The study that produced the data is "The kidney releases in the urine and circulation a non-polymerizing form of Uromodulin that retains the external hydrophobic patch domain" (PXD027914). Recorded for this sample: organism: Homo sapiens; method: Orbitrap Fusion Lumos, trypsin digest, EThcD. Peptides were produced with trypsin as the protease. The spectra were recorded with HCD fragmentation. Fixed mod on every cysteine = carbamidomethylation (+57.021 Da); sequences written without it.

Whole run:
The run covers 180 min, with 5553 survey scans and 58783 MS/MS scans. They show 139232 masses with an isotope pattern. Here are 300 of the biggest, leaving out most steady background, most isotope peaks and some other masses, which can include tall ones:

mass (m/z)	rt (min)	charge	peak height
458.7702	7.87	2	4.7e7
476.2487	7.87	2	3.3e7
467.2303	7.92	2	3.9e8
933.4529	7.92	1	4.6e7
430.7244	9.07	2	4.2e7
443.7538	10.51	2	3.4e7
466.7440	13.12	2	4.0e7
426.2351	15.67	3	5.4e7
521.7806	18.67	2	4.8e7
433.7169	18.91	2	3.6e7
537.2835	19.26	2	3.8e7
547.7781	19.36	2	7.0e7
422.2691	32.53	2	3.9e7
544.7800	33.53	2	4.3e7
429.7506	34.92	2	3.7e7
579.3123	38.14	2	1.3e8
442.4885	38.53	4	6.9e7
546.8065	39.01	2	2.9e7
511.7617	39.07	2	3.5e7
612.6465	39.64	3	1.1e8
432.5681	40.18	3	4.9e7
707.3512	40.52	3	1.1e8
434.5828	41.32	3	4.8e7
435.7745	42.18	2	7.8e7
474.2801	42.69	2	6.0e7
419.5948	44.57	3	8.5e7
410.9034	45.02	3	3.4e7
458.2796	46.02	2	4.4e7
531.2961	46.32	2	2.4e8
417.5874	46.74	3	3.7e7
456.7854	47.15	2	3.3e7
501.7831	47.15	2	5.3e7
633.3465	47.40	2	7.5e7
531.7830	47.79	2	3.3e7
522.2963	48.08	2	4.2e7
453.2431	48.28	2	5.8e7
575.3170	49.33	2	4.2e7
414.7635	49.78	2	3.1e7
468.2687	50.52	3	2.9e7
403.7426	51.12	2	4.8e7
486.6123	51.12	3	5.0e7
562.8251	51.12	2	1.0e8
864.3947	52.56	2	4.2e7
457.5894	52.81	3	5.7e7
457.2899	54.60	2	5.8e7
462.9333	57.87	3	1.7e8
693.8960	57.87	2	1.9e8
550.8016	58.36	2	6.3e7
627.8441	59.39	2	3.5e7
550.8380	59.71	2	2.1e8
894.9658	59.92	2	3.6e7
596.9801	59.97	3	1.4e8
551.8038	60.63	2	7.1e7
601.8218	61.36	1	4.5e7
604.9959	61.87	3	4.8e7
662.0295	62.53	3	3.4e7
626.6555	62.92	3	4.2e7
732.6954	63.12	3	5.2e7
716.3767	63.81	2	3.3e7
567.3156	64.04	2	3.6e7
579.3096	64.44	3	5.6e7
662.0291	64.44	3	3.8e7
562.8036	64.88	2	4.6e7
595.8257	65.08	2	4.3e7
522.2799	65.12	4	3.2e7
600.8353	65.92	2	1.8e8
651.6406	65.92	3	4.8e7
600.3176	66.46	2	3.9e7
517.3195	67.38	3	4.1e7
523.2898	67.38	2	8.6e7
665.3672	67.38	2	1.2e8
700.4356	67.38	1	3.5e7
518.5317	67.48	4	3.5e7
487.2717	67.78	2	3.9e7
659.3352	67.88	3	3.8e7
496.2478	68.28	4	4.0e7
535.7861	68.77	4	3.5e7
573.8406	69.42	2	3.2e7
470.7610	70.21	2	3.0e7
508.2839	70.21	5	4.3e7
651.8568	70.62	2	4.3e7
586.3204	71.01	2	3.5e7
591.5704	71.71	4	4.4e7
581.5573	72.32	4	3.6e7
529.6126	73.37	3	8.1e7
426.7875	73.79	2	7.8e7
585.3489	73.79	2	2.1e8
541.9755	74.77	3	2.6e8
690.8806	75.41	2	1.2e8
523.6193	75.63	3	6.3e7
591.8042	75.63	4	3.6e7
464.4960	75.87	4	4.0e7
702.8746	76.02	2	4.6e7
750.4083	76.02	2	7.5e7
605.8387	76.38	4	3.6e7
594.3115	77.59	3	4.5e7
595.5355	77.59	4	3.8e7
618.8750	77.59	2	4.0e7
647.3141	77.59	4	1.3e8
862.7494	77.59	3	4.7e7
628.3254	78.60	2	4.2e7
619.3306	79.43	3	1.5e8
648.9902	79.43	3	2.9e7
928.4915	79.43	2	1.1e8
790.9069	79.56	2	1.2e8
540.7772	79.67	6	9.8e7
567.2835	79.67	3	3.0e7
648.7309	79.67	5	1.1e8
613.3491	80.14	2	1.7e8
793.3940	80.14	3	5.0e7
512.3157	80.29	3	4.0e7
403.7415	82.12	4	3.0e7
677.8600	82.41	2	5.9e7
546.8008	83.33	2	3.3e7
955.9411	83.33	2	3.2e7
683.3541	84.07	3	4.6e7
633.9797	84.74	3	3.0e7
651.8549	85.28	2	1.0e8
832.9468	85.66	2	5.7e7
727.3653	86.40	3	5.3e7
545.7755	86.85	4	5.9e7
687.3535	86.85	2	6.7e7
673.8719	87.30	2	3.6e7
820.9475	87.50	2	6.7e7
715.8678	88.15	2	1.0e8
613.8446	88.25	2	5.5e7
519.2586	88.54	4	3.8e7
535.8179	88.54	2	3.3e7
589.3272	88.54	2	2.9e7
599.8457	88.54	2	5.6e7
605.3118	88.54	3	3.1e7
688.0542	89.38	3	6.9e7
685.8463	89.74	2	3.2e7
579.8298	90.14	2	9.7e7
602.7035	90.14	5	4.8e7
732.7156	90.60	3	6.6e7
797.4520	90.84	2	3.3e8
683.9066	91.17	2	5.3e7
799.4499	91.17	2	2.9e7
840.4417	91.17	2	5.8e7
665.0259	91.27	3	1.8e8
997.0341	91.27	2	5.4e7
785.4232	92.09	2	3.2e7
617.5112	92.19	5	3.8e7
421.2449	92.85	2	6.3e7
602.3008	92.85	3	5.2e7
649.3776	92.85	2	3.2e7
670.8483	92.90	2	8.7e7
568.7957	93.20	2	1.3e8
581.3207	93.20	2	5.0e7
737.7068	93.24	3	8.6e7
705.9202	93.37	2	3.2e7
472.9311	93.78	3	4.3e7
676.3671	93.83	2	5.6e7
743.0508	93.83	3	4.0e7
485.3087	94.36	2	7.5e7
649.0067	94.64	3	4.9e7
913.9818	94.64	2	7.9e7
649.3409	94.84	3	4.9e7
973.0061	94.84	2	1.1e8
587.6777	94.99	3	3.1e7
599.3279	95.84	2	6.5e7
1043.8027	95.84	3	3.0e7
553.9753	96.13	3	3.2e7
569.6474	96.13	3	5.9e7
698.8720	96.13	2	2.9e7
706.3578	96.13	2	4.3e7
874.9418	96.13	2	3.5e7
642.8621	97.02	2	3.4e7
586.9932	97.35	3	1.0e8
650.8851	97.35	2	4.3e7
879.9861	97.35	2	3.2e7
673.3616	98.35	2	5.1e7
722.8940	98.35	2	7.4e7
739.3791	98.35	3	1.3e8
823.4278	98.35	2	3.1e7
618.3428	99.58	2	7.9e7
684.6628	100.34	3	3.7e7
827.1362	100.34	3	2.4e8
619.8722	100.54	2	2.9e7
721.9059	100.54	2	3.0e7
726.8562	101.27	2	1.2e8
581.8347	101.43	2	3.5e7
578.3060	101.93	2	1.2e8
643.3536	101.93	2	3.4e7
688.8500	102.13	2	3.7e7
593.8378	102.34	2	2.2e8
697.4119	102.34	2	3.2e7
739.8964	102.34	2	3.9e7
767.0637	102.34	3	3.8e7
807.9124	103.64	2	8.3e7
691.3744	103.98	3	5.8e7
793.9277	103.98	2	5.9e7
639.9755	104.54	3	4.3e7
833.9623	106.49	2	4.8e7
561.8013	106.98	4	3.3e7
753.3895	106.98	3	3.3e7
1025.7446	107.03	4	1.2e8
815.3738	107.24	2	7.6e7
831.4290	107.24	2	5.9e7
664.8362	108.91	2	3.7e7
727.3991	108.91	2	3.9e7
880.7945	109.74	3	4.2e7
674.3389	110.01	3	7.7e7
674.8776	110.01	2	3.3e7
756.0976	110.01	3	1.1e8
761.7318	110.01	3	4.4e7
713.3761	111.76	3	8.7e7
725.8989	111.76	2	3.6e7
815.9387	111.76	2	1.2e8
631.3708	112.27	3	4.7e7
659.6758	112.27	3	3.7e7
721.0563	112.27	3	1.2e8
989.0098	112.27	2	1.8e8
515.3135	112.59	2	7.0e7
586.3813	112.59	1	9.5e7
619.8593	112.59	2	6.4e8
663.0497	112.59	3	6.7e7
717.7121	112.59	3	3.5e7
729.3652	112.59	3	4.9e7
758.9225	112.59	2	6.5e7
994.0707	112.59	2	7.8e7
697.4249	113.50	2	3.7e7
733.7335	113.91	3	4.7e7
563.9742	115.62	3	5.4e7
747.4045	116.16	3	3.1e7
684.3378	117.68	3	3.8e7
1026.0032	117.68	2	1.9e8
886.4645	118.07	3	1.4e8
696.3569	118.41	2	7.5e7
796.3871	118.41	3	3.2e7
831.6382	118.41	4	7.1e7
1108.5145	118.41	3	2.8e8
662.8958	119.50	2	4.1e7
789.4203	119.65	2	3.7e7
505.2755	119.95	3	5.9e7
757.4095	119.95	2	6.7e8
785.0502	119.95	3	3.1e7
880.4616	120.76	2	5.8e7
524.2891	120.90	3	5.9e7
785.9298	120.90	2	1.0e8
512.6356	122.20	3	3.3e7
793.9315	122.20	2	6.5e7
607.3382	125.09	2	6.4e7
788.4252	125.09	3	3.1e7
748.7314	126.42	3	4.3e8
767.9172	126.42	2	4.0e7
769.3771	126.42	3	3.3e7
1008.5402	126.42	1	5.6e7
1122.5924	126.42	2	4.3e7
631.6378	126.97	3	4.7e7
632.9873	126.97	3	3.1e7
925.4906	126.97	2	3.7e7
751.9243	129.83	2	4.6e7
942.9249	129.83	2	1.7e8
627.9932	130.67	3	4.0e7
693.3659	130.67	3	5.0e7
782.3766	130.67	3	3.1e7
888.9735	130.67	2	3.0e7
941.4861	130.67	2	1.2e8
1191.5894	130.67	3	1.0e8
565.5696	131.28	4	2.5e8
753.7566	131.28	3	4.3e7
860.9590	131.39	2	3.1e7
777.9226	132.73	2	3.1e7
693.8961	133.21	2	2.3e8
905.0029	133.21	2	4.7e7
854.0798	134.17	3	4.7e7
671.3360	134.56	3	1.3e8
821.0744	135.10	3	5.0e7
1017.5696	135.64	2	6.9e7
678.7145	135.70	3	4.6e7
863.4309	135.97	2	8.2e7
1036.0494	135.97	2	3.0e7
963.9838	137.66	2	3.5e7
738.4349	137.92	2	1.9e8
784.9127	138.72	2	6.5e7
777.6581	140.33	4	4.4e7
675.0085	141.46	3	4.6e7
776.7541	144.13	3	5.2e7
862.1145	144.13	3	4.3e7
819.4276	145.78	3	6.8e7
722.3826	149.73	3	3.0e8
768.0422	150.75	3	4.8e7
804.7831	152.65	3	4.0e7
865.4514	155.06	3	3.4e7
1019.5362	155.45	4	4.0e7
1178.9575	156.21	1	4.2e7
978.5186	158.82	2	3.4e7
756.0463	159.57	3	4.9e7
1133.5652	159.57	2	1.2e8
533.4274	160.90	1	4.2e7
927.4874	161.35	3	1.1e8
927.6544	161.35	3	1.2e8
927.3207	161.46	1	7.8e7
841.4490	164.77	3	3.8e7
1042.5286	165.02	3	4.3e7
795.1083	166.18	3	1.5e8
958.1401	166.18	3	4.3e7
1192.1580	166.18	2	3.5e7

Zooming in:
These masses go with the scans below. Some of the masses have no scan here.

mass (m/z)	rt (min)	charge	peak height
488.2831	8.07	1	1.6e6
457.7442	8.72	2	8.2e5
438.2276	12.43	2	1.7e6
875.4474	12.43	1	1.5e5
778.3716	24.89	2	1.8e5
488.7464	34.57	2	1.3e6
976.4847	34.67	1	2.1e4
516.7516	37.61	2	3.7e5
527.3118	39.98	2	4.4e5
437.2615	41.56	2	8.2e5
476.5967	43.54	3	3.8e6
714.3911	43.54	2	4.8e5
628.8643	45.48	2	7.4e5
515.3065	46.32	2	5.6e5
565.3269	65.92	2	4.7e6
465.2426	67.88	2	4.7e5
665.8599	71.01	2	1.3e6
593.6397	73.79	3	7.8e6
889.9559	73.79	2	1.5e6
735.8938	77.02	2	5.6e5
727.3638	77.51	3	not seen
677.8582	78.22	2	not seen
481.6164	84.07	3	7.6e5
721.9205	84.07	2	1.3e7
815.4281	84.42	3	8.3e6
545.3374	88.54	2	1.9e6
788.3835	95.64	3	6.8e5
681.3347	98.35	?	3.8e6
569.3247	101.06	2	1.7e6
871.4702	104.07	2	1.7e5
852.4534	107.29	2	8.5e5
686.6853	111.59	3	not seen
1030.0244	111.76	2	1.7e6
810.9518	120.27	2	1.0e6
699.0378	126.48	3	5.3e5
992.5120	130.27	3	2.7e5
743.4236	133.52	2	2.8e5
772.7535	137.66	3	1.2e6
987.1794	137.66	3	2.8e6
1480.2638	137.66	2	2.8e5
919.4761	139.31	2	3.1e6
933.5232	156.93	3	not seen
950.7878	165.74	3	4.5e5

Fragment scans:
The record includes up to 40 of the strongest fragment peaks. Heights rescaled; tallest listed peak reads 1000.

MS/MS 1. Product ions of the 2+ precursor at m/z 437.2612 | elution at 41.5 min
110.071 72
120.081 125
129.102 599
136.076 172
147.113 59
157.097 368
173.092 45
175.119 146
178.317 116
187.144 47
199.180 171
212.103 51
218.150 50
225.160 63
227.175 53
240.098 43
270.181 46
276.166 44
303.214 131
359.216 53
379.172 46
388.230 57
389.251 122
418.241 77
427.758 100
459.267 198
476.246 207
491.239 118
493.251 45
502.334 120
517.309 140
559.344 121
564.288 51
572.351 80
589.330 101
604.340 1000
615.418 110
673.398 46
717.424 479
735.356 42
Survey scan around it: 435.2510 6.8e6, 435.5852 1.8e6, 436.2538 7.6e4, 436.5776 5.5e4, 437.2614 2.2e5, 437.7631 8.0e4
Matched peaks: 175.119 (y1 +R), 276.166 (y2 +T), 389.251 (y3 +L), 604.340 (y5 +QS), 717.424 (y6 +L), 359.216 (y6++), 157.097 (b2 +VG), 270.181 (b3 +L), 129.102 (a2)
Best hit: VGLQSLTR (0.60) / something unlisted (0.40)

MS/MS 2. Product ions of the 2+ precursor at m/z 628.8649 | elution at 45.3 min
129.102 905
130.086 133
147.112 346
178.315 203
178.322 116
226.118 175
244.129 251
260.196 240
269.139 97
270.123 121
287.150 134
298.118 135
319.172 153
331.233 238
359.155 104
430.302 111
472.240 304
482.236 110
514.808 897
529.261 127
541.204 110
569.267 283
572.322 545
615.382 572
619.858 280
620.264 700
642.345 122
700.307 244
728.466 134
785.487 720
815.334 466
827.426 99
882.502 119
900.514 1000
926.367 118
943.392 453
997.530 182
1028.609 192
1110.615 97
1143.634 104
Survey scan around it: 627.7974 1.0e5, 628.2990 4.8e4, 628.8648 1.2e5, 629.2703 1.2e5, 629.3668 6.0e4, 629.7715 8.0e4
Matched peaks: 147.112 (y1 +K), 260.196 (y2 +L), 331.233 (y3 +A), 430.302 (y4 +V), 615.382 (y6 +GQ), 728.466 (y7 +L), 785.487 (y8 +G), 900.514 (y9 +D), 1028.609 (y10 +K), 514.808 (y10++), 1143.634 (y11 +D), 572.322 (y11++), 472.240 (b4), 529.261 (b5 +G), 642.345 (b6 +L), 827.426 (b8 +GQ), 997.530 (b10 +VA), 1110.615 (b11 +L), 129.102 (y1-H2O), 130.086 (y1-NH3), 882.502 (y9-H2O), 619.858 (precursor-H2O++), 244.129 (int(DK)), 359.155 (int(DKD))
Best hit: LDKDGLGQVALK (0.50) / LDKDGLGQVAIK (0.50)
The sequence fits with Ile and with Leu.

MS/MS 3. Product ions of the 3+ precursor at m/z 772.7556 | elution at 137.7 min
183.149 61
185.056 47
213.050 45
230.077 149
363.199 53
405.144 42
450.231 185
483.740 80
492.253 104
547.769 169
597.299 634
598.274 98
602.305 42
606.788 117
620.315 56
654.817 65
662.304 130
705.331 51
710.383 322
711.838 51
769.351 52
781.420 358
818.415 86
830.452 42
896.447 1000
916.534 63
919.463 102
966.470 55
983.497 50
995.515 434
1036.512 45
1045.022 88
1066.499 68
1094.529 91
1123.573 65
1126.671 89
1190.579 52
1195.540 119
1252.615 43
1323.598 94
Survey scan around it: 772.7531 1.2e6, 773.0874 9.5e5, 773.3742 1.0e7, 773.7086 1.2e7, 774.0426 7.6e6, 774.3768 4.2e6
Matched peaks: 916.534 (y8), 1126.671 (y10 +PL), 620.315 (b7), 830.452 (b9 +PI), 1190.579 (b13), 602.305 (b7-H2O)
Best hit: HIGPAGSPIESGSPLTLLAEELK (0.60) / something unlisted (0.40)
Looks chimeric with: DNPIQHLTM[Oxidation]EQVDAIFSSTR (3+), giving 230.077 (b2), 363.199 (y3), 450.231 (y4), 597.299 (y5), 705.331 (b6), 710.383 (y6), 781.420 (y7), 818.415 (b7), 896.447 (y8), 919.463 (b8), 995.515 (y9), 1066.499 (b9), 1123.573 (y10), 1195.540 (b10), 1252.615 (y11), 1323.598 (b11)

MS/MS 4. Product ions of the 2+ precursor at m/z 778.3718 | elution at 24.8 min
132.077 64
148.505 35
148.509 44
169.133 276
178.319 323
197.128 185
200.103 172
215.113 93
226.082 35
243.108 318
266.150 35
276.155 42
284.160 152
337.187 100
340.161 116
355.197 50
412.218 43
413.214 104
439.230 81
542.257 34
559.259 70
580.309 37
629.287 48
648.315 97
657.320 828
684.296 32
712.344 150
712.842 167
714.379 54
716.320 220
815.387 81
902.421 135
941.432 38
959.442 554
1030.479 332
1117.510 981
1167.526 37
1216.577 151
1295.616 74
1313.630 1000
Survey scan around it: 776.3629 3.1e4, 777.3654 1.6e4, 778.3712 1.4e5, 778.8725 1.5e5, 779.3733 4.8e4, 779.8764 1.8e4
Matched peaks: 276.155 (y2 +EK), 413.214 (y3 +H), 542.257 (y4 +E), 629.287 (y5 +S), 716.320 (y6 +S), 815.387 (y7 +V), 902.421 (y8 +S), 959.442 (y9 +G), 1030.479 (y10 +A), 1117.510 (y11 +S), 559.259 (y11++), 1216.577 (y12 +V), 1313.630 (y13 +P), 657.320 (y13++), 243.108 (b2 +[Carbamyl]-AQ), 340.161 (b3 +P), 439.230 (b4 +V), 941.432 (y9-H2O), 1295.616 (y13-H2O), 648.315 (y13-H2O++), 712.344 (y14-H2O++), 712.842 (y14-NH3++), 226.082 (b2-NH3), 215.113 (a2), 169.133 (int(PV-CO)), 197.128 (int(PV)), 266.150 (int(PVS-H2O)), 284.160 (int(PVS)), 355.197 (int(PVSA)), 412.218 (int(QPVS))
Best hit: [Carbamyl]-AQPVSAGSVSSEHEK (0.75) / something unlisted (0.25)

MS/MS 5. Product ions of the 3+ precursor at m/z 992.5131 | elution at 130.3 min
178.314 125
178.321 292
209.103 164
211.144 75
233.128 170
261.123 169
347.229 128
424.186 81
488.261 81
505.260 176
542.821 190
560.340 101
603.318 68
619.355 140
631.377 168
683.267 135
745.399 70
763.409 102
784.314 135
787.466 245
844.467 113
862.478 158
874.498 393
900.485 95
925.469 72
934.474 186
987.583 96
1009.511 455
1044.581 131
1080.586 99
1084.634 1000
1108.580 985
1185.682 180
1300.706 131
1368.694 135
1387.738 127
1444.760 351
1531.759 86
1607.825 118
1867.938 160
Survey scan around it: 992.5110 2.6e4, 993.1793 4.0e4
Matched peaks: 347.229 (y3 +TVK), 560.340 (y5 +NV), 631.377 (y6 +A), 787.466 (y8 +GV), 874.498 (y9 +S), 987.583 (y10 +L), 1084.634 (y11 +P), 542.821 (y11++), 1185.682 (y12 +T), 1300.706 (y13 +D), 1387.738 (y14 +S), 1444.760 (y15 +G), 1607.825 (y16 +Y), 1867.938 (y18 +PY), 934.474 (y18++), 209.103 (b2 +AH), 619.355 (b6), 763.409 (b8 +GS), 862.478 (b9 +V), 1009.511 (b10 +M[Oxidation]), 505.260 (b10++), 1108.580 (b11 +V), 603.318 (b12++ +P), 1368.694 (b13 +Y), 1531.759 (b14 +Y), 925.469 (y18-H2O++), 488.261 (b5-H2O), 745.399 (b8-H2O), 844.467 (b9-H2O), 1044.581 (b11-CH4SO), 1080.586 (a11), 211.144 (int(PL)), 233.128 (int(PY-CO)), 261.123 (int(PY)), 424.186 (int(PYY)), 683.267 (int(PYYGSD))
Best hit: AHPSILGSVM[Oxidation]VPYYGSDTPLSGVANVTVK (0.99)

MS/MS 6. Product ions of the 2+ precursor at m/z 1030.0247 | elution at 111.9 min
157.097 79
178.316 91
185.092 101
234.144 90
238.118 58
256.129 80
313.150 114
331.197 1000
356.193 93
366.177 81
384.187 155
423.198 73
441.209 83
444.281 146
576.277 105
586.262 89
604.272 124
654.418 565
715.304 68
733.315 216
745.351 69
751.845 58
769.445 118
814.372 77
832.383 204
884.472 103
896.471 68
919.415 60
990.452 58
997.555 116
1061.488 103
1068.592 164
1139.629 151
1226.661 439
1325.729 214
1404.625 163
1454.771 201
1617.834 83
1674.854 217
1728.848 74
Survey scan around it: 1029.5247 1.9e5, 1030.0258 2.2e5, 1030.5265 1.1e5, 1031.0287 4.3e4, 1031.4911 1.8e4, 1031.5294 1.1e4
Matched peaks: 234.144 (y2 +SK), 331.197 (y3 +P), 444.281 (y4 +L), 654.418 (y6 +PL), 769.445 (y7 +D), 884.472 (y8 +D), 997.555 (y9 +I), 1068.592 (y10 +A), 1139.629 (y11 +A), 1226.661 (y12 +S), 1325.729 (y13 +V), 1454.771 (y14 +E), 1617.834 (y15 +Y), 1674.854 (y16 +G), 185.092 (b2 +SP), 256.129 (b3 +A), 313.150 (b4 +G), 384.187 (b5 +A), 441.209 (b6 +G), 604.272 (b7 +Y), 733.315 (b8 +E), 832.383 (b9 +V), 919.415 (b10 +S), 990.452 (b11 +A), 1061.488 (b12 +A), 1404.625 (b15 +IDD), 238.118 (b3-H2O), 366.177 (b5-H2O), 423.198 (b6-H2O), 586.262 (b7-H2O), 715.304 (b8-H2O), 814.372 (b9-H2O), 157.097 (a2), 356.193 (a5), 576.277 (a7)
Best hit: SPAGAGYEVSAAIDDPLLPSK at M+1 (0.99)

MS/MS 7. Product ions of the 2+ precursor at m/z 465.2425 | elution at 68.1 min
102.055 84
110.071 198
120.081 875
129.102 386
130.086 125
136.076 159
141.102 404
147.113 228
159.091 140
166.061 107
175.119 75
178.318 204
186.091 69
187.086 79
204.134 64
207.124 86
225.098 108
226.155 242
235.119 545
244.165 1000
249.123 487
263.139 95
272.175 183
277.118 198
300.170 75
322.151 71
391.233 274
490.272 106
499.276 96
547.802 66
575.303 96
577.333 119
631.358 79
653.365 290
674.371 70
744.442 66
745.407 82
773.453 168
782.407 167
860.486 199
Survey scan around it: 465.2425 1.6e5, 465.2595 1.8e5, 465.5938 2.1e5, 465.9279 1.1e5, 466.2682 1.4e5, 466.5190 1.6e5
Matched peaks: 147.113 (y1 +K), 244.165 (y2 +P), 391.233 (y3 +F), 653.365 (y5 +YV), 782.407 (y6 +E), 277.118 (b2 +FE), 129.102 (y1-H2O), 130.086 (y1-NH3), 226.155 (y2-H2O), 249.123 (a2), 263.139 (int(YV)), 102.055 (E immonium), 120.081 (F immonium), 136.076 (Y immonium)
Best hit: FEYVFPK (0.99)

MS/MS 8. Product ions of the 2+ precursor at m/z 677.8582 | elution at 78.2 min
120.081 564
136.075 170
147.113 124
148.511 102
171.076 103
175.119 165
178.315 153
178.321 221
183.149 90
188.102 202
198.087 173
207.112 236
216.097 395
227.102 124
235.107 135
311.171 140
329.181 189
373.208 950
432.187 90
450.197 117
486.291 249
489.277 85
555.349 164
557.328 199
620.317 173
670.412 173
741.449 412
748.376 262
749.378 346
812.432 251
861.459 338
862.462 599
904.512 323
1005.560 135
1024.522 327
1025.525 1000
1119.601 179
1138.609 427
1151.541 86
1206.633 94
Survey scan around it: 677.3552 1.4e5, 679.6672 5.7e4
Matched peaks: 147.113 (y1 +K), 373.208 (y3 +PE), 486.291 (y4 +L), 557.328 (y5 +A), 670.412 (y6 +L), 741.449 (y7 +A), 904.512 (y8 +Y), 1005.560 (y9 +T), 1119.601 (y10 +N), 1206.633 (y11 +S), 235.107 (b2 +FS), 450.197 (b4 +NT), 432.187 (b4-H2O), 207.112 (a2), 188.102 (int(NT-CO)), 198.087 (int(NT-H2O)), 216.097 (int(NT)), 227.102 (int(PE)), 120.081 (F immonium), 136.075 (Y immonium)
Best hit: FSNTYALALPEK at M+1 (0.99)

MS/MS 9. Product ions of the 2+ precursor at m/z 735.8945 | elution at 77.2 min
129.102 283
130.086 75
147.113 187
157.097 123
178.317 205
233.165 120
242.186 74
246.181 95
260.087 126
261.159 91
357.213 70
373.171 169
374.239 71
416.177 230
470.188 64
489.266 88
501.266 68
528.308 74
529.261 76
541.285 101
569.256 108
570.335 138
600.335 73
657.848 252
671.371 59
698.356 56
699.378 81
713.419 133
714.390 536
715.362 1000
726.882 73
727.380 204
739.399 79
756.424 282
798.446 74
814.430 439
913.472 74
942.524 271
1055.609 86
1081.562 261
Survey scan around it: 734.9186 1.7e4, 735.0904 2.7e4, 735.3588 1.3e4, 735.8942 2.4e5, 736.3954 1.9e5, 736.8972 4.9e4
Matched peaks: 147.113 (y1 +K), 246.181 (y2 +V), 374.239 (y3 +Q), 489.266 (y4 +D), 715.362 (y6 +PE), 814.430 (y7 +V), 942.524 (y8 +K), 1055.609 (y9 +L), 528.308 (y9++), 657.848 (y12++ +SGD), 157.097 (b1 +[Carbamyl]-L), 416.177 (b4 +SGD), 529.261 (b5 +L), 756.424 (b7 +KV), 130.086 (y1-NH3), 357.213 (y3-NH3), 739.399 (b7-NH3), 129.102 (a1), 501.266 (a5), 726.882 (precursor-H2O++), 727.380 (precursor-NH3++), 242.186 (int(LK)), 260.087 (int(SGD)), 373.171 (int(SGDL)), 470.188 (int(PEDQ)), 569.256 (int(PEDQV))
Best hit: [Carbamyl]-LSGDLKVPEDQVK (0.90)

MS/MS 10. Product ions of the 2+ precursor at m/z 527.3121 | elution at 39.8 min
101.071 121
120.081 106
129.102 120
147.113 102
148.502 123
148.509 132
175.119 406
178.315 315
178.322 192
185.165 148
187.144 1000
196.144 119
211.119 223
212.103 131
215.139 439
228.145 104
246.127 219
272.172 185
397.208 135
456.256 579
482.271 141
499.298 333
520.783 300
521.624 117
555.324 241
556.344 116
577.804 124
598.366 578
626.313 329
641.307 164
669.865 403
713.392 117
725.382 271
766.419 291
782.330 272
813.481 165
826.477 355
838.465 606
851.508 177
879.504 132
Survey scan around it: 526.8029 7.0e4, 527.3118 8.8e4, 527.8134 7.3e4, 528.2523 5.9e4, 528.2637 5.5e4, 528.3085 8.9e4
Matched peaks: 175.119 (y1 +R), 499.298 (y4 +PNI), 598.366 (y5 +V), 713.392 (y6 +D), 826.477 (y7 +L), 228.145 (b2 +AR), 456.256 (b4 +LD), 555.324 (b5 +V), 766.419 (b7 +PN), 879.504 (b8 +I), 482.271 (y4-NH3), 211.119 (b2-NH3), 851.508 (a8)
Best hit: ARLDVPNIR (0.99)

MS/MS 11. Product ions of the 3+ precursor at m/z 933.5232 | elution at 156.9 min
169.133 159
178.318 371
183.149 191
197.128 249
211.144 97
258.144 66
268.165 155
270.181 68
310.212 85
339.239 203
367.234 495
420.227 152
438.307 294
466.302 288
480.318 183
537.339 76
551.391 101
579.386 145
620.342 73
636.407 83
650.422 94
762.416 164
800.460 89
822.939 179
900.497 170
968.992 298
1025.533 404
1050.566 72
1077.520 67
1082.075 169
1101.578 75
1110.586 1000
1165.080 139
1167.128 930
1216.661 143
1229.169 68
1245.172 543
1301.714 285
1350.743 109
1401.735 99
Matched peaks: 420.227 (y3 +CLK), 620.342 (y5 +SL), 762.416 (y7 +AA), 1401.735 (y13), 822.939 (y15++ +SR), 968.992 (y17++ +YE), 1025.533 (y18++ +I), 1082.075 (y19++ +I), 1110.586 (y20++ +G), 1167.128 (y21++ +I), 1216.661 (y22++ +V), 1245.172 (y23++ +G), 1301.714 (y24++ +L), 900.497 (y25+++ +P), 197.128 (b2 +VP), 310.212 (b3 +L), 367.234 (b4 +G), 466.302 (b5 +V), 579.386 (b6 +I), 636.407 (b7 +G), 1101.578 (y20-H2O++), 169.133 (a2), 339.239 (a4), 438.307 (a5), 551.391 (a6), 183.149 (int(PL-CO)), 211.144 (int(PL)), 268.165 (int(PLG)), 270.181 (int(LGV)), 480.318 (int(PLGVI)), 537.339 (int(PLGVIG))
Best hit: VPLGVIGIIYESRPNVTIDAASLCLK (0.99)

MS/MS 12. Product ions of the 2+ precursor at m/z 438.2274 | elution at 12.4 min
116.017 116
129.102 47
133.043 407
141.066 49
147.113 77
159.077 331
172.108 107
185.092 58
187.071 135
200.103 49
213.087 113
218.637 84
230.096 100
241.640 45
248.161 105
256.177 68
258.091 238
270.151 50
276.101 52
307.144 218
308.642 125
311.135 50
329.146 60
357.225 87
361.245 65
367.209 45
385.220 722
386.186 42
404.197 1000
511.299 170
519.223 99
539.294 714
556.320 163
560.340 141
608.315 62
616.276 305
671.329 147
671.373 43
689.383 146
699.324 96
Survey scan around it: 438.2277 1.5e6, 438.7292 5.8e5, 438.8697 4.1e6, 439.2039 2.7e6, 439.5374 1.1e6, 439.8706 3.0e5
Matched peaks: 147.113 (y1 +K), 248.161 (y2 +T), 361.245 (y3 +I), 560.340 (y5 +AQ), 689.383 (y6 +E), 187.071 (b2 +DA), 129.102 (y1-H2O), 671.373 (y6-H2O), 159.077 (a2)
Best hit: DAEAQITK (0.99)

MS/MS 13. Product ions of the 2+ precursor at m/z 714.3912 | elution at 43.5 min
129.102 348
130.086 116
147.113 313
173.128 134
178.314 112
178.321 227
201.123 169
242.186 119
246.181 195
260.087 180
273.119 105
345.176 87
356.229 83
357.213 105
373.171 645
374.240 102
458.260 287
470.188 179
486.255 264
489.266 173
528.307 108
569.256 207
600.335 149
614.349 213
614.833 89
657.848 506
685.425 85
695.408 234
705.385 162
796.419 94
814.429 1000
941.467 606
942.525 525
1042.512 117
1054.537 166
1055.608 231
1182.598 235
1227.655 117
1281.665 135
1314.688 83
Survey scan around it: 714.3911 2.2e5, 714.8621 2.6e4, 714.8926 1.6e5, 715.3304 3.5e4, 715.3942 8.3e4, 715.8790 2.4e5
Against scan 9, this peptide measures about 43.01 Da lighter. Shared peaks include scan 9's y2, y3, y4, y7, y8, y9, y9++ and y12++. Shifted by that mass: that scan's b4 to 373.171, b5 to 486.255.
Matched peaks: 147.113 (y1 +K), 246.181 (y2 +V), 374.240 (y3 +Q), 489.266 (y4 +D), 814.429 (y7 +VPE), 942.525 (y8 +K), 1055.608 (y9 +L), 528.307 (y9++), 1227.655 (y11 +GD), 1314.688 (y12 +S), 657.848 (y12++), 201.123 (b2 +LS), 373.171 (b4 +GD), 486.255 (b5 +L), 614.349 (b6 +K), 357.213 (b7++ +V), 1054.537 (b10 +PED), 1182.598 (b11 +Q), 1281.665 (b12 +V), 129.102 (y1-H2O), 130.086 (y1-NH3), 356.229 (y3-H2O), 796.419 (y7-H2O), 695.408 (b7-H2O), 173.128 (a2), 345.176 (a4), 458.260 (a5), 705.385 (precursor-H2O++), 242.186 (int(LK)), 260.087 (int(SGD)), 470.188 (int(PEDQ)), 569.256 (int(PEDQV))
Best hit: LSGDLKVPEDQVK (0.99)

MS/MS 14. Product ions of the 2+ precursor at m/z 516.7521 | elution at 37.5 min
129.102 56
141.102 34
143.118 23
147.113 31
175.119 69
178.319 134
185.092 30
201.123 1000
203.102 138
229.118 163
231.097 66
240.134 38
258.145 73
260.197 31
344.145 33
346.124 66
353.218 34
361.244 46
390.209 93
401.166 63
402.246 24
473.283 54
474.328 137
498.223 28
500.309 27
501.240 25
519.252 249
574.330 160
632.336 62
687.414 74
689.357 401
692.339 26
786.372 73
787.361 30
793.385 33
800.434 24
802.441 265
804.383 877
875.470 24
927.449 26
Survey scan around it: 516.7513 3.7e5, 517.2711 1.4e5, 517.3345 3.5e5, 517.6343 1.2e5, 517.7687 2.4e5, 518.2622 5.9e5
Matched peaks: 175.119 (y1 +R), 390.209 (y3 +TN), 519.252 (y4 +E), 632.336 (y5 +L), 689.357 (y6 +G), 804.383 (y7 +D), 229.118 (b2 +DI), 344.145 (b3 +D), 401.166 (b4 +G), 501.240 (y4-H2O), 786.372 (y7-H2O), 787.361 (y7-NH3), 201.123 (a2)
Best hit: DIDGLETNR (0.99)
Looks chimeric with: TEDLTALNR (2+), giving 231.097 (b2), 346.124 (b3), 402.246 (y3), 473.283 (y4), 574.330 (y5), 687.414 (y6), 802.441 (y7)

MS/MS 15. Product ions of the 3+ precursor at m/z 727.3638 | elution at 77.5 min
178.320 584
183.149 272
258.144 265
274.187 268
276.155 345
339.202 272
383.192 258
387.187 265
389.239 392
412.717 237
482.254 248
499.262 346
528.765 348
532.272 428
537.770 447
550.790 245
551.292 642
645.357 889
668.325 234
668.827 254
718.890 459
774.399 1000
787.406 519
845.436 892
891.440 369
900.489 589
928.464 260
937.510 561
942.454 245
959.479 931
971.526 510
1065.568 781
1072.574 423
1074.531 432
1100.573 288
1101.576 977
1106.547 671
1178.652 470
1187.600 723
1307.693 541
Matched peaks: 274.187 (y2 +VR), 532.272 (y4 +EE), 645.357 (y5 +L), 774.399 (y6 +E), 845.436 (y7 +A), 959.479 (y8 +N), 1106.547 (y9 +F), 1074.531 (b10), 537.770 (b10++), 668.325 (b12++ +FN), 942.454 (y8-NH3), 383.192 (b4-H2O), 928.464 (b9-H2O), 528.765 (b10-H2O++), 668.827 (b12++ isotope)
Best hit: EGLTHHISAQFNAELEEVR (0.90)

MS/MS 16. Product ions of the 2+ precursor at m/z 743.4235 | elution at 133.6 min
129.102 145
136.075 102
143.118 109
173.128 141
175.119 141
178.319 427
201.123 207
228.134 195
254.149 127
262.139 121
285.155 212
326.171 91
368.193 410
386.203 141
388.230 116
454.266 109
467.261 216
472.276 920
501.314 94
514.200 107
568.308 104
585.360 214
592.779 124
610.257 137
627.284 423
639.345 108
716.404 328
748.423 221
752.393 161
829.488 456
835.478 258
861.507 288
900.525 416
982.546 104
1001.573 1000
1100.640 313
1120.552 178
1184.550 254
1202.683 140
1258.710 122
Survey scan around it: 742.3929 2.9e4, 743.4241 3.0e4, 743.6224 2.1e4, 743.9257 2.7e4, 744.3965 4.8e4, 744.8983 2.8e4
Matched peaks: 175.119 (y1 +R), 388.230 (y3 +NV), 501.314 (y4 +I), 716.404 (y6 +NT), 829.488 (y7 +L), 900.525 (y8 +A), 1001.573 (y9 +T), 1100.640 (y10 +V), 1258.710 (y12 +GT), 228.134 (b2 +[Carbamyl]-AL), 285.155 (b3 +G), 386.203 (b4 +T), 368.193 (b4-H2O), 467.261 (b5-H2O), 568.308 (b6-H2O), 639.345 (b7-H2O), 173.128 (int(TV-CO)), 201.123 (int(TV))
Best hit: [Carbamyl]-ALGTVTALNTINVR (0.85) / something unlisted (0.15)

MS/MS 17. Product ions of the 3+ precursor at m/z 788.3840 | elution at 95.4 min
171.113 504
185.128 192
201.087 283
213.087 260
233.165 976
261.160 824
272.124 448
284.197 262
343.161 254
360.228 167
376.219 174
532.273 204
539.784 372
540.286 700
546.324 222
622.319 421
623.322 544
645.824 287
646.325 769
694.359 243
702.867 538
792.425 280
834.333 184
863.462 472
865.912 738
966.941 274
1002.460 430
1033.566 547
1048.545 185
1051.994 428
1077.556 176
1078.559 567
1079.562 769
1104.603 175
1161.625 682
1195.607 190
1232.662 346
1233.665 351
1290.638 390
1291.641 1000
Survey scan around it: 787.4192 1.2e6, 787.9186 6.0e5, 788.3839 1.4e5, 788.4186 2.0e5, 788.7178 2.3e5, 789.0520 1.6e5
Matched peaks: 376.219 (y3 +QTK), 546.324 (y5 +AV), 863.462 (y8 +SMV), 1048.545 (y10 +AN), 1195.607 (y11 +F), 865.912 (y16++), 966.941 (y18++ +SD), 1002.460 (y19++ +A), 1051.994 (y20++ +V), 261.160 (b2 +FL), 360.228 (b3 +V), 233.165 (a2), 284.197 (int(LVA))
Best hit: FLVASDPDGEHFANSMVAVQTK (0.90)
Looks chimeric with: AEAAAGAGLAFLAENAK (2+), giving 201.087 (b2), 272.124 (b3), 343.161 (b4), 532.273 (y5), 792.425 (y7), 1033.566 (y10), 1104.603 (y11), 1161.625 (y12), 1232.662 (y13)

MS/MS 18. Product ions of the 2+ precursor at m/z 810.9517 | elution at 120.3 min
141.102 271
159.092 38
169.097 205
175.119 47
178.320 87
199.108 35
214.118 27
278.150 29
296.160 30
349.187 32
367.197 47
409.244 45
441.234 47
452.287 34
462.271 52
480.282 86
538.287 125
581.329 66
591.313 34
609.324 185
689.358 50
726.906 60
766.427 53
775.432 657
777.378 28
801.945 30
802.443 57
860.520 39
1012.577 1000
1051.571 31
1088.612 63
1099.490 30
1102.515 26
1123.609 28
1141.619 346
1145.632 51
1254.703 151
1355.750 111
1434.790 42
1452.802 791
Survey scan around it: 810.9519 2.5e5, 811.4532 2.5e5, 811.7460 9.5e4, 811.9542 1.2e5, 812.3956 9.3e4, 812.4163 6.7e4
Matched peaks: 175.119 (y1 +R), 689.358 (y6), 802.443 (y7 +L), 1012.577 (y9 +PL), 1141.619 (y10 +E), 1254.703 (y11 +L), 1355.750 (y12 +T), 1452.802 (y13 +P), 726.906 (y13++), 775.432 (y14++ +P), 169.097 (b2 +AP), 367.197 (b4 +PT), 480.282 (b5 +L), 609.324 (b6 +E), 1123.609 (y10-H2O), 1434.790 (y13-H2O), 766.427 (y14-H2O++), 349.187 (b4-H2O), 462.271 (b5-H2O), 591.313 (b6-H2O), 141.102 (a2), 452.287 (a5), 581.329 (a6), 801.945 (precursor-H2O++), 199.108 (int(PT)), 278.150 (int(PPT-H2O)), 296.160 (int(PPT)), 409.244 (int(PPTL)), 441.234 (int(PTLE)), 538.287 (int(PPTLE))
Best hit: APPTLEPLLNSIAER (0.99)

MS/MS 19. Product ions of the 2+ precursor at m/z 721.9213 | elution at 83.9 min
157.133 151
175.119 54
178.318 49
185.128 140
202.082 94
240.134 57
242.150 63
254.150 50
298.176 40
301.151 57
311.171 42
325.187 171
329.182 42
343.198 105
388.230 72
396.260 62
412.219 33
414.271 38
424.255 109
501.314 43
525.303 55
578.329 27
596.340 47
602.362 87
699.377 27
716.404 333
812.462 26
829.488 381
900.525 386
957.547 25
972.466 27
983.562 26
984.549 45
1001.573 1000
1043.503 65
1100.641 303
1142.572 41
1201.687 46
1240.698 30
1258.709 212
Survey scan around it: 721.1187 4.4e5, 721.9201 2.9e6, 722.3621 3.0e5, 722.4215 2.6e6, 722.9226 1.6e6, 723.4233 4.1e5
Against scan 16, this peptide measures about 43.00 Da lighter. The peaks in common include that scan's y3, y4, y6, y7, y8, y9, y10 and y12. Moved by the same mass: that scan's b2 to 185.128, b3 to 242.150, b4 to 343.198.
Matched peaks: 175.119 (y1 +R), 388.230 (y3 +NV), 501.314 (y4 +I), 602.362 (y5 +T), 716.404 (y6 +N), 829.488 (y7 +L), 900.525 (y8 +A), 1001.573 (y9 +T), 1100.641 (y10 +V), 1201.687 (y11 +T), 1258.709 (y12 +G), 185.128 (b2 +AL), 242.150 (b3 +G), 343.198 (b4 +T), 699.377 (y6-NH3), 812.462 (y7-NH3), 983.562 (y9-H2O), 984.549 (y9-NH3), 1240.698 (y12-H2O), 325.187 (b4-H2O), 424.255 (b5-H2O), 525.303 (b6-H2O), 596.340 (b7-H2O), 157.133 (a2), 311.171 (int(LNT-H2O)), 329.182 (int(LNT))
Best hit: ALGTVTALNTINVR (0.99)

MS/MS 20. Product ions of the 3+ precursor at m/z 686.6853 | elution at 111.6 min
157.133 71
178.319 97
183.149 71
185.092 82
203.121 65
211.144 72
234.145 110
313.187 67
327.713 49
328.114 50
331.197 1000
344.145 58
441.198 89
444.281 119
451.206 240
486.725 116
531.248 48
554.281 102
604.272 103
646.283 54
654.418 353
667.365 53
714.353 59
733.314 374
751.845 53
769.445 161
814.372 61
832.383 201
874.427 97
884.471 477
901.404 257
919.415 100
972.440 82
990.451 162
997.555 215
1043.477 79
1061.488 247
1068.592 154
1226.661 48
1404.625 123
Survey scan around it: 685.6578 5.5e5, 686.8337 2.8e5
Matched peaks: 234.145 (y2 +SK), 331.197 (y3 +P), 444.281 (y4 +L), 654.418 (y6 +PL), 327.713 (y6++), 769.445 (y7 +D), 884.471 (y8 +D), 997.555 (y9 +I), 1068.592 (y10 +A), 1226.661 (y12 +SA), 185.092 (b2 +SP), 604.272 (b7), 733.314 (b8 +E), 832.383 (b9 +V), 919.415 (b10 +S), 990.451 (b11 +A), 1061.488 (b12 +A), 1404.625 (b15 +IDD), 313.187 (y3-H2O), 814.372 (b9-H2O), 901.404 (b10-H2O), 972.440 (b11-H2O), 1043.477 (b12-H2O), 183.149 (int(PL-CO)), 211.144 (int(PL)), 328.114 (int(DDP)), 344.145 (int(IDD)), 441.198 (int(IDDP))
Best hit: SPAGAGYEVSAAIDDPLLPSK (0.98)

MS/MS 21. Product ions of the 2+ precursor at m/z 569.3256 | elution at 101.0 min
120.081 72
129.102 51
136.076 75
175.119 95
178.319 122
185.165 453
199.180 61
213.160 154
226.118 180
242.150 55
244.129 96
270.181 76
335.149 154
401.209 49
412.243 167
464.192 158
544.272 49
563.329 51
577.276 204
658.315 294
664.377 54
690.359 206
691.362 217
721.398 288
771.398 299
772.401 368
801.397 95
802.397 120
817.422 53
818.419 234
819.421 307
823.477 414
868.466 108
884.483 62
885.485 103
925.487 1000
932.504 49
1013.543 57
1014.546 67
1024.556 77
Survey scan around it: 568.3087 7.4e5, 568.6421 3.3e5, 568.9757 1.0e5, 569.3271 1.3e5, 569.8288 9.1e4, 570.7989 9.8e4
Matched peaks: 175.119 (y1 +R), 563.329 (y4 +FLQ), 664.377 (y5 +T), 721.398 (y6 +G), 868.466 (y7 +F), 925.487 (y8 +G), 1024.556 (y9 +V), 213.160 (b2 +LV), 270.181 (b3 +G), 185.165 (a2), 120.081 (F immonium)
Best hit: LVGFGTFLQR (0.75) / LVGFGTFIQR (0.20)
The sequence fits with Ile and with Leu.

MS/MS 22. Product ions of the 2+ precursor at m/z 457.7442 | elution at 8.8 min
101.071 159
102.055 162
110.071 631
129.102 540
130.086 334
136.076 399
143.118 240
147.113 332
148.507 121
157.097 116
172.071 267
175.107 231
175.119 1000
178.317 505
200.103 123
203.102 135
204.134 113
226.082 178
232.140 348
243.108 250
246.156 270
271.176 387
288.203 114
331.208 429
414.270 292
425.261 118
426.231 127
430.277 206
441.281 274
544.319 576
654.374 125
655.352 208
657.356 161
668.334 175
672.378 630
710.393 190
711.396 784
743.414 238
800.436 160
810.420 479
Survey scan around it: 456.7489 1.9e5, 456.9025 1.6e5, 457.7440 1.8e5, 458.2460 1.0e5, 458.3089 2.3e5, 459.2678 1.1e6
Matched peaks: 175.119 (y1 +R), 232.140 (y2 +G), 331.208 (y3 +V), 430.277 (y4 +V), 544.319 (y5 +N), 672.378 (y6 +Q), 743.414 (y7 +A), 800.436 (y8 +G), 172.071 (b2 +NG), 243.108 (b3 +A), 655.352 (y6-NH3), 226.082 (b3-NH3), 101.071 (Q immonium)
Best hit: NGAQNVVGR (0.99)

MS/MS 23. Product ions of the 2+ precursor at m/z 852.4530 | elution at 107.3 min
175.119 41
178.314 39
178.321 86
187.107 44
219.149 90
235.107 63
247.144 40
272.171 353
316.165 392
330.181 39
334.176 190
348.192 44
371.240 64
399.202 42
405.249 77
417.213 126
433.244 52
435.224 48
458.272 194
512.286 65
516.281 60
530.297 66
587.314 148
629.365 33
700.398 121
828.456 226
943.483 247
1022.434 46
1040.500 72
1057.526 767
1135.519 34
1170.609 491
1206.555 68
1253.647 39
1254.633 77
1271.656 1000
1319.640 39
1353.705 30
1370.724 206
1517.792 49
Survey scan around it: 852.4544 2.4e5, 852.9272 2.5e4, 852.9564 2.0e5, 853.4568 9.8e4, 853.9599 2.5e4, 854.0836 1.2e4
Matched peaks: 175.119 (y1 +R), 272.171 (y2 +P), 371.240 (y3 +V), 458.272 (y4 +S), 587.314 (y5 +E), 700.398 (y6 +L), 828.456 (y7 +Q), 943.483 (y8 +D), 1057.526 (y9 +N), 1170.609 (y10 +L), 1271.656 (y11 +T), 1370.724 (y12 +V), 1517.792 (y13 +F), 187.107 (b2 +VS), 334.176 (b3 +F), 433.244 (b4 +V), 1040.500 (y9-NH3), 1253.647 (y11-H2O), 1254.633 (y11-NH3), 1353.705 (y12-NH3), 316.165 (b3-H2O), 516.281 (b5-H2O), 629.365 (b6-H2O), 405.249 (a4), 219.149 (int(FV-CO)), 235.107 (int(SF)), 247.144 (int(FV)), 330.181 (int(FVT-H2O)), 348.192 (int(FVT)), 435.224 (int(SFVT))
Best hit: VSFVTLNDQLESVPR (0.99)

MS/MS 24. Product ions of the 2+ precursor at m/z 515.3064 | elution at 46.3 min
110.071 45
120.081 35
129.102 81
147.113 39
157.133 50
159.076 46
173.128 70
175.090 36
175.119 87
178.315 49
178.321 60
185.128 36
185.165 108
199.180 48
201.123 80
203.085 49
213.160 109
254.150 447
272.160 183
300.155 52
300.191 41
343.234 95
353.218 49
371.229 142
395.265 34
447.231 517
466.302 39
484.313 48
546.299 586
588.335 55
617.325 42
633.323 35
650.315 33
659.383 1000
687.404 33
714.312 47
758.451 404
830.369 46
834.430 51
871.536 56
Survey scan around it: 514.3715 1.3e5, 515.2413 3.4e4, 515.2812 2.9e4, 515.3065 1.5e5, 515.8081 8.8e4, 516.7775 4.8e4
Matched peaks: 175.119 (y1 +R), 447.231 (y4 +GQS), 546.299 (y5 +V), 659.383 (y6 +L), 758.451 (y7 +V), 871.536 (y8 +L), 159.076 (b2 +AS), 272.160 (b3 +L), 371.229 (b4 +V), 484.313 (b5 +L), 254.150 (b3-H2O), 353.218 (b4-H2O), 466.302 (b5-H2O), 343.234 (a4), 173.128 (int(SL-CO)), 185.165 (int(LV-CO)), 201.123 (int(SL)), 213.160 (int(LV)), 300.191 (int(SLV))
Best hit: ASLVLVGQSR (0.99)

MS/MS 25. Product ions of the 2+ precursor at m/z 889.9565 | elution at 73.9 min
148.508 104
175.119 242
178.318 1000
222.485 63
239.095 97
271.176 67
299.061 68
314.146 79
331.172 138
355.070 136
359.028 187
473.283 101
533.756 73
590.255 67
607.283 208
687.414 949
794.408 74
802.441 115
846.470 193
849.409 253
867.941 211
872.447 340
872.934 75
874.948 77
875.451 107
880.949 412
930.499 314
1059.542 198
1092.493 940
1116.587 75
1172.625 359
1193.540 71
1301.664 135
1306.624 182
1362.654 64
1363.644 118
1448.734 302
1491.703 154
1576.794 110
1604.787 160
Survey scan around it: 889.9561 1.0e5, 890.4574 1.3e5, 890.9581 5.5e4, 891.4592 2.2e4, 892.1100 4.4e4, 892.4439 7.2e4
Matched peaks: 175.119 (y1 +R), 473.283 (y4 +GQI), 687.414 (y6 +TL), 802.441 (y7 +D), 930.499 (y8 +Q), 1059.542 (y9 +E), 1172.625 (y10 +L), 1301.664 (y11 +E), 1448.734 (y12 +F), 331.172 (b3 +SSR), 607.283 (b5 +FE), 849.409 (b7 +LE), 1092.493 (b9 +QD), 1193.540 (b10 +T), 1306.624 (b11 +L), 1363.644 (b12 +G), 1491.703 (b13 +Q), 1604.787 (b14 +I), 271.176 (y2-NH3), 794.408 (y13-NH3++), 314.146 (b3-NH3), 590.255 (b5-NH3), 1576.794 (a14), 880.949 (precursor-H2O++)
Best hit: SSRFELEQDTLGQIR (0.99)

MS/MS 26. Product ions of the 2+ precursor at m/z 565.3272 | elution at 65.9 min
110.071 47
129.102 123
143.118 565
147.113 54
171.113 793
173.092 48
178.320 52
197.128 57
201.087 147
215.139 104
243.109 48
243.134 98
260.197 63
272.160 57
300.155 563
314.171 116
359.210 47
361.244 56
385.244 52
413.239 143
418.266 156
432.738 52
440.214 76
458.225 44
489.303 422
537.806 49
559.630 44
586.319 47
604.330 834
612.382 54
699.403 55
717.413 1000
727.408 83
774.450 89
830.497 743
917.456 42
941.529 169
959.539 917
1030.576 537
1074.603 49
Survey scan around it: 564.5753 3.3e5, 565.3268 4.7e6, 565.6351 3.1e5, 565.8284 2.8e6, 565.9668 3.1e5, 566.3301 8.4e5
Matched peaks: 147.113 (y1 +K), 260.197 (y2 +L), 361.244 (y3 +T), 418.266 (y4 +G), 489.303 (y5 +A), 604.330 (y6 +D), 717.413 (y7 +I), 359.210 (y7++), 830.497 (y8 +L), 959.539 (y9 +E), 1030.576 (y10 +A), 171.113 (b2 +VA), 300.155 (b3 +E), 413.239 (b4 +L), 129.102 (y1-H2O), 586.319 (y6-H2O), 699.403 (y7-H2O), 941.529 (y9-H2O), 143.118 (a2), 272.160 (a3), 385.244 (a4), 173.092 (int(AE-CO)), 197.128 (int(TL-H2O)), 201.087 (int(AE)), 215.139 (int(TL)), 243.134 (int(EL)), 314.171 (int(AEL))
Best hit: VAELIDAGTLK (0.99)

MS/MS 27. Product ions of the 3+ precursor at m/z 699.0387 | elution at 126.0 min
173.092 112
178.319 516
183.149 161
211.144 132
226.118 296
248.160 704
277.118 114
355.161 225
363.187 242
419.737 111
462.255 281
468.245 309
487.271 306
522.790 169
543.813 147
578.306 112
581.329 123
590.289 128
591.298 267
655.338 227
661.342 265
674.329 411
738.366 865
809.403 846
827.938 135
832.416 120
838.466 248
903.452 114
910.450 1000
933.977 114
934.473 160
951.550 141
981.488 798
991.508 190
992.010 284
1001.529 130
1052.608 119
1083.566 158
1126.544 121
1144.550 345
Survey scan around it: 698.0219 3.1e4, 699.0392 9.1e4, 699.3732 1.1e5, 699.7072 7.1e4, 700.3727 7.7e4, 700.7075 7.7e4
Matched peaks: 248.160 (y2 +TK), 363.187 (y3 +D), 462.255 (y4 +V), 591.298 (y5 +E), 738.366 (y6 +F), 809.403 (y7 +A), 910.450 (y8 +T), 981.488 (y9 +A), 1144.550 (y10 +Y), 991.508 (y17++), 661.342 (y17+++), 211.144 (b2 +IP), 468.245 (b4 +QE), 581.329 (b5 +L), 838.466 (b7 +KE), 419.737 (b7++), 951.550 (b8 +L), 173.092 (y3-H2O++), 1126.544 (y10-H2O), 933.977 (y16-H2O++), 934.473 (y16-NH3++), 183.149 (a2), 226.118 (int(PQ)), 277.118 (int(FE)), 355.161 (int(PQE)), 992.010 (y17++ isotope)
Best hit: IPQELKELYATAFEVDTK (0.99)

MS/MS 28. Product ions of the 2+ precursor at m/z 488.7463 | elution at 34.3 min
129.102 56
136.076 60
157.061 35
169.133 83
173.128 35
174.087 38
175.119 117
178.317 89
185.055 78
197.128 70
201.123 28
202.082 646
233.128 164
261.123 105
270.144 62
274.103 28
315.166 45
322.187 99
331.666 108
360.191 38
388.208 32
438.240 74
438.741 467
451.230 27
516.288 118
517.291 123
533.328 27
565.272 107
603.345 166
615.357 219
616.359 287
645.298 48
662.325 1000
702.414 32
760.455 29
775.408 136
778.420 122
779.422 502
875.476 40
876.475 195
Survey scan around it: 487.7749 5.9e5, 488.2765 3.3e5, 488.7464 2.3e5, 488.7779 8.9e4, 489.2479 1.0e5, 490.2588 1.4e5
Matched peaks: 175.119 (y1 +R), 322.187 (y2 +F), 451.230 (y3 +E), 565.272 (y4 +N), 662.325 (y5 +P), 331.666 (y5++), 775.408 (y6 +L), 388.208 (y6++), 202.082 (b2 +SN), 315.166 (b3 +L), 645.298 (y5-NH3), 185.055 (b2-NH3), 174.087 (a2)
Best hit: SNLPNEFR (0.99)
Looks chimeric with: VPYVNQVR (2+), giving 197.128 (b2), 360.191 (b3), 516.288 (y4), 615.357 (y5), 778.420 (y6), 875.476 (y7)

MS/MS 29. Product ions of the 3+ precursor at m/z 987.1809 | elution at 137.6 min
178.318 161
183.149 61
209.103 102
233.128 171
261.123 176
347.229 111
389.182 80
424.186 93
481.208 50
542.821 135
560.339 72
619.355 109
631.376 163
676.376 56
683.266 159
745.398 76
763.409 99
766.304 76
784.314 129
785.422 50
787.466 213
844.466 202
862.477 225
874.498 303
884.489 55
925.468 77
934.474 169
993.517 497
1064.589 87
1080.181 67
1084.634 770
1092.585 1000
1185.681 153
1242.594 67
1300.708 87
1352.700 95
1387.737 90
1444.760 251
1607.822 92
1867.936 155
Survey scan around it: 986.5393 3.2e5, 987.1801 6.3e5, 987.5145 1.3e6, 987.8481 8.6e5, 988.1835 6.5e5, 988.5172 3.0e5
Compared with scan 5, this peptide measures about 16.00 Da lighter. Shared peaks include that scan's y11++, y12, y13, y14, y15, y16, y18 and y18++. Shifted by that mass: that scan's b10 to 993.517, b11 to 1092.585, b13 to 1352.700.
Matched peaks: 347.229 (y3 +TVK), 560.339 (y5 +NV), 631.376 (y6 +A), 787.466 (y8 +GV), 874.498 (y9 +S), 1084.634 (y11 +PL), 542.821 (y11++), 1185.681 (y12 +T), 1300.708 (y13 +D), 1387.737 (y14 +S), 1444.760 (y15 +G), 1607.822 (y16 +Y), 1867.936 (y18 +PY), 934.474 (y18++), 209.103 (b2 +AH), 619.355 (b6), 676.376 (b7 +G), 763.409 (b8 +S), 862.477 (b9 +V), 993.517 (b10 +M), 1092.585 (b11 +V), 1352.700 (b13 +PY), 925.468 (y18-H2O++), 745.398 (b8-H2O), 844.466 (b9-H2O), 1064.589 (a11), 233.128 (int(PY-CO)), 261.123 (int(PY)), 424.186 (int(PYY)), 481.208 (int(PYYG)), 683.266 (int(PYYGSD))
Best hit: AHPSILGSVMVPYYGSDTPLSGVANVTVK (0.99)

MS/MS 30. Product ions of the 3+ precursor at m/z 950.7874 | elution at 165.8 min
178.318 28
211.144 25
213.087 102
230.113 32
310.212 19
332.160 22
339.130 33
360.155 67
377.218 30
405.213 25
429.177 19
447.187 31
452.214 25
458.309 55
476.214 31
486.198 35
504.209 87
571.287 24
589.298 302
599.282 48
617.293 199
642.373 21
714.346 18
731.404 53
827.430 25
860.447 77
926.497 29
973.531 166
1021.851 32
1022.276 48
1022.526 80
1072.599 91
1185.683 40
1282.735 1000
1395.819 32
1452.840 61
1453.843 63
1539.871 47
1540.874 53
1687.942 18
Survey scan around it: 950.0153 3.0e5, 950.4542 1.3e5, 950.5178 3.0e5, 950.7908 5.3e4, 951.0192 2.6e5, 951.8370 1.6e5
Matched peaks: none
Best hit: no peptide assigned

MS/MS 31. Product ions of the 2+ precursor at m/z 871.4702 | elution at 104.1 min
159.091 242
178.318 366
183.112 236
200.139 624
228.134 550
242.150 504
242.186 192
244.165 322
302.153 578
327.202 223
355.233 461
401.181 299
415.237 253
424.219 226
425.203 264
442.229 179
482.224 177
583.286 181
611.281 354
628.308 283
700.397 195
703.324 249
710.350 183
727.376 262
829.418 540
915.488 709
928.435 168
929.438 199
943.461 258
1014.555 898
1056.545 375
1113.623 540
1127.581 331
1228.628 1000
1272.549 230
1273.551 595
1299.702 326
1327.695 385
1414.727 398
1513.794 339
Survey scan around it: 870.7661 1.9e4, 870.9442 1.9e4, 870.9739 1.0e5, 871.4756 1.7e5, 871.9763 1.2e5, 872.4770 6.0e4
Matched peaks: 425.203 (y3 +YDK), 482.224 (y4 +G), 829.418 (y7 +PHI), 943.461 (y8 +N), 1056.545 (y9 +L), 1127.581 (y10 +A), 1228.628 (y11 +T), 1327.695 (y12 +V), 302.153 (b3 +GLM), 415.237 (b4 +L)
Best hit: GLMLVTALNPHIGYDK (0.99)
Looks chimeric with: QVVDWVVSQGNTALKP (2+), giving 228.134 (b2), 244.165 (y2), 327.202 (b3), 442.229 (b4), 628.308 (b5), 700.397 (y7), 727.376 (b6), 915.488 (y9), 1014.555 (y10), 1113.623 (y11), 1299.702 (y12), 1414.727 (y13), 1513.794 (y14)

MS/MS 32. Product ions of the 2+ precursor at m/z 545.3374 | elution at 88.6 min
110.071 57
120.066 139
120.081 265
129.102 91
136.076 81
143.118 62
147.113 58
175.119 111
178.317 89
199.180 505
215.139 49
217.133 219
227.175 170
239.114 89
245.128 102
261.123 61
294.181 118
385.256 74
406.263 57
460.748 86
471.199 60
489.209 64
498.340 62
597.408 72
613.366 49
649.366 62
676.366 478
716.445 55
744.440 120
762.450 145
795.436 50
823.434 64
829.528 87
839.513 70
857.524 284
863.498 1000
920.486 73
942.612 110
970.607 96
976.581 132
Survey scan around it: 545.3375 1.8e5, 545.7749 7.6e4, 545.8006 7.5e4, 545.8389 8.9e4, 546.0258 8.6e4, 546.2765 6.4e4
Matched peaks: 120.066 (y1 +T), 649.366 (y5), 762.450 (y6 +L), 863.498 (y7 +T), 976.581 (y8 +L), 227.175 (b2 +LL), 597.408 (b5 +TLR), 857.524 (b7 +PY), 970.607 (b8 +I), 215.139 (y2-H2O), 744.440 (y6-H2O), 839.513 (b7-H2O), 199.180 (a2), 829.528 (a7), 942.612 (a8), 261.123 (int(PY)), 136.076 (Y immonium)
Best hit: LLTLRPYIT (0.70) / LLTIRPYIT (0.25)
The sequence fits with Ile and with Leu.

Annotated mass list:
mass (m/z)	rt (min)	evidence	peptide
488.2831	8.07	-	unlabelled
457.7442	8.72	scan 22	NGAQNVVGR
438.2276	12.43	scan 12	DAEAQITK
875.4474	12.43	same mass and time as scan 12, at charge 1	DAEAQITK
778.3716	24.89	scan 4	[Carbamyl]-AQPVSAGSVSSEHEK (uncertain)
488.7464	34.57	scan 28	SNLPNEFR
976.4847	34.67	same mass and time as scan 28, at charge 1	SNLPNEFR
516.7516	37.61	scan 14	DIDGLETNR
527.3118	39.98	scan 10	ARLDVPNIR
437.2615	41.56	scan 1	VGLQSLTR (uncertain)
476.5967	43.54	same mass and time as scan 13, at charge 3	LSGDLKVPEDQVK
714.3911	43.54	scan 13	LSGDLKVPEDQVK
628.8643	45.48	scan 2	LDKDGLGQVALK (I or L uncertain)
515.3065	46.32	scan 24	ASLVLVGQSR
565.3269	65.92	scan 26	VAELIDAGTLK
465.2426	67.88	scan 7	FEYVFPK
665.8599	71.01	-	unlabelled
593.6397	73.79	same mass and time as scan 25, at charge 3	SSRFELEQDTLGQIR
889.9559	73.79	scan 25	SSRFELEQDTLGQIR
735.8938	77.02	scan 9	[Carbamyl]-LSGDLKVPEDQVK
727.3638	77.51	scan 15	EGLTHHISAQFNAELEEVR
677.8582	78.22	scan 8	FSNTYALALPEK at M+1
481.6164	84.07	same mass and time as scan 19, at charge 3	ALGTVTALNTINVR
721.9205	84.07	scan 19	ALGTVTALNTINVR
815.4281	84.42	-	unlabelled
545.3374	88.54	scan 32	LLTLRPYIT (I or L uncertain)
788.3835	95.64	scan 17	FLVASDPDGEHFANSMVAVQTK
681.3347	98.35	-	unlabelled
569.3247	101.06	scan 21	LVGFGTFLQR (I or L uncertain)
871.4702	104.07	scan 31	GLMLVTALNPHIGYDK
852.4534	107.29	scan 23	VSFVTLNDQLESVPR
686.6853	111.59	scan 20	SPAGAGYEVSAAIDDPLLPSK
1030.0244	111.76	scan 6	SPAGAGYEVSAAIDDPLLPSK at M+1
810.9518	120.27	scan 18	APPTLEPLLNSIAER
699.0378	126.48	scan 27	IPQELKELYATAFEVDTK
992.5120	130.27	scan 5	AHPSILGSVM[Oxidation]VPYYGSDTPLSGVANVTVK
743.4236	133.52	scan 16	[Carbamyl]-ALGTVTALNTINVR
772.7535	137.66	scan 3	HIGPAGSPIESGSPLTLLAEELK (uncertain)
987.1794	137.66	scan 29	AHPSILGSVMVPYYGSDTPLSGVANVTVK
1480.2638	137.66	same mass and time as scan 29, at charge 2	AHPSILGSVMVPYYGSDTPLSGVANVTVK
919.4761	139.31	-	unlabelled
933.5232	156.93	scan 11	VPLGVIGIIYESRPNVTIDAASLCLK
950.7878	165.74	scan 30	unlabelled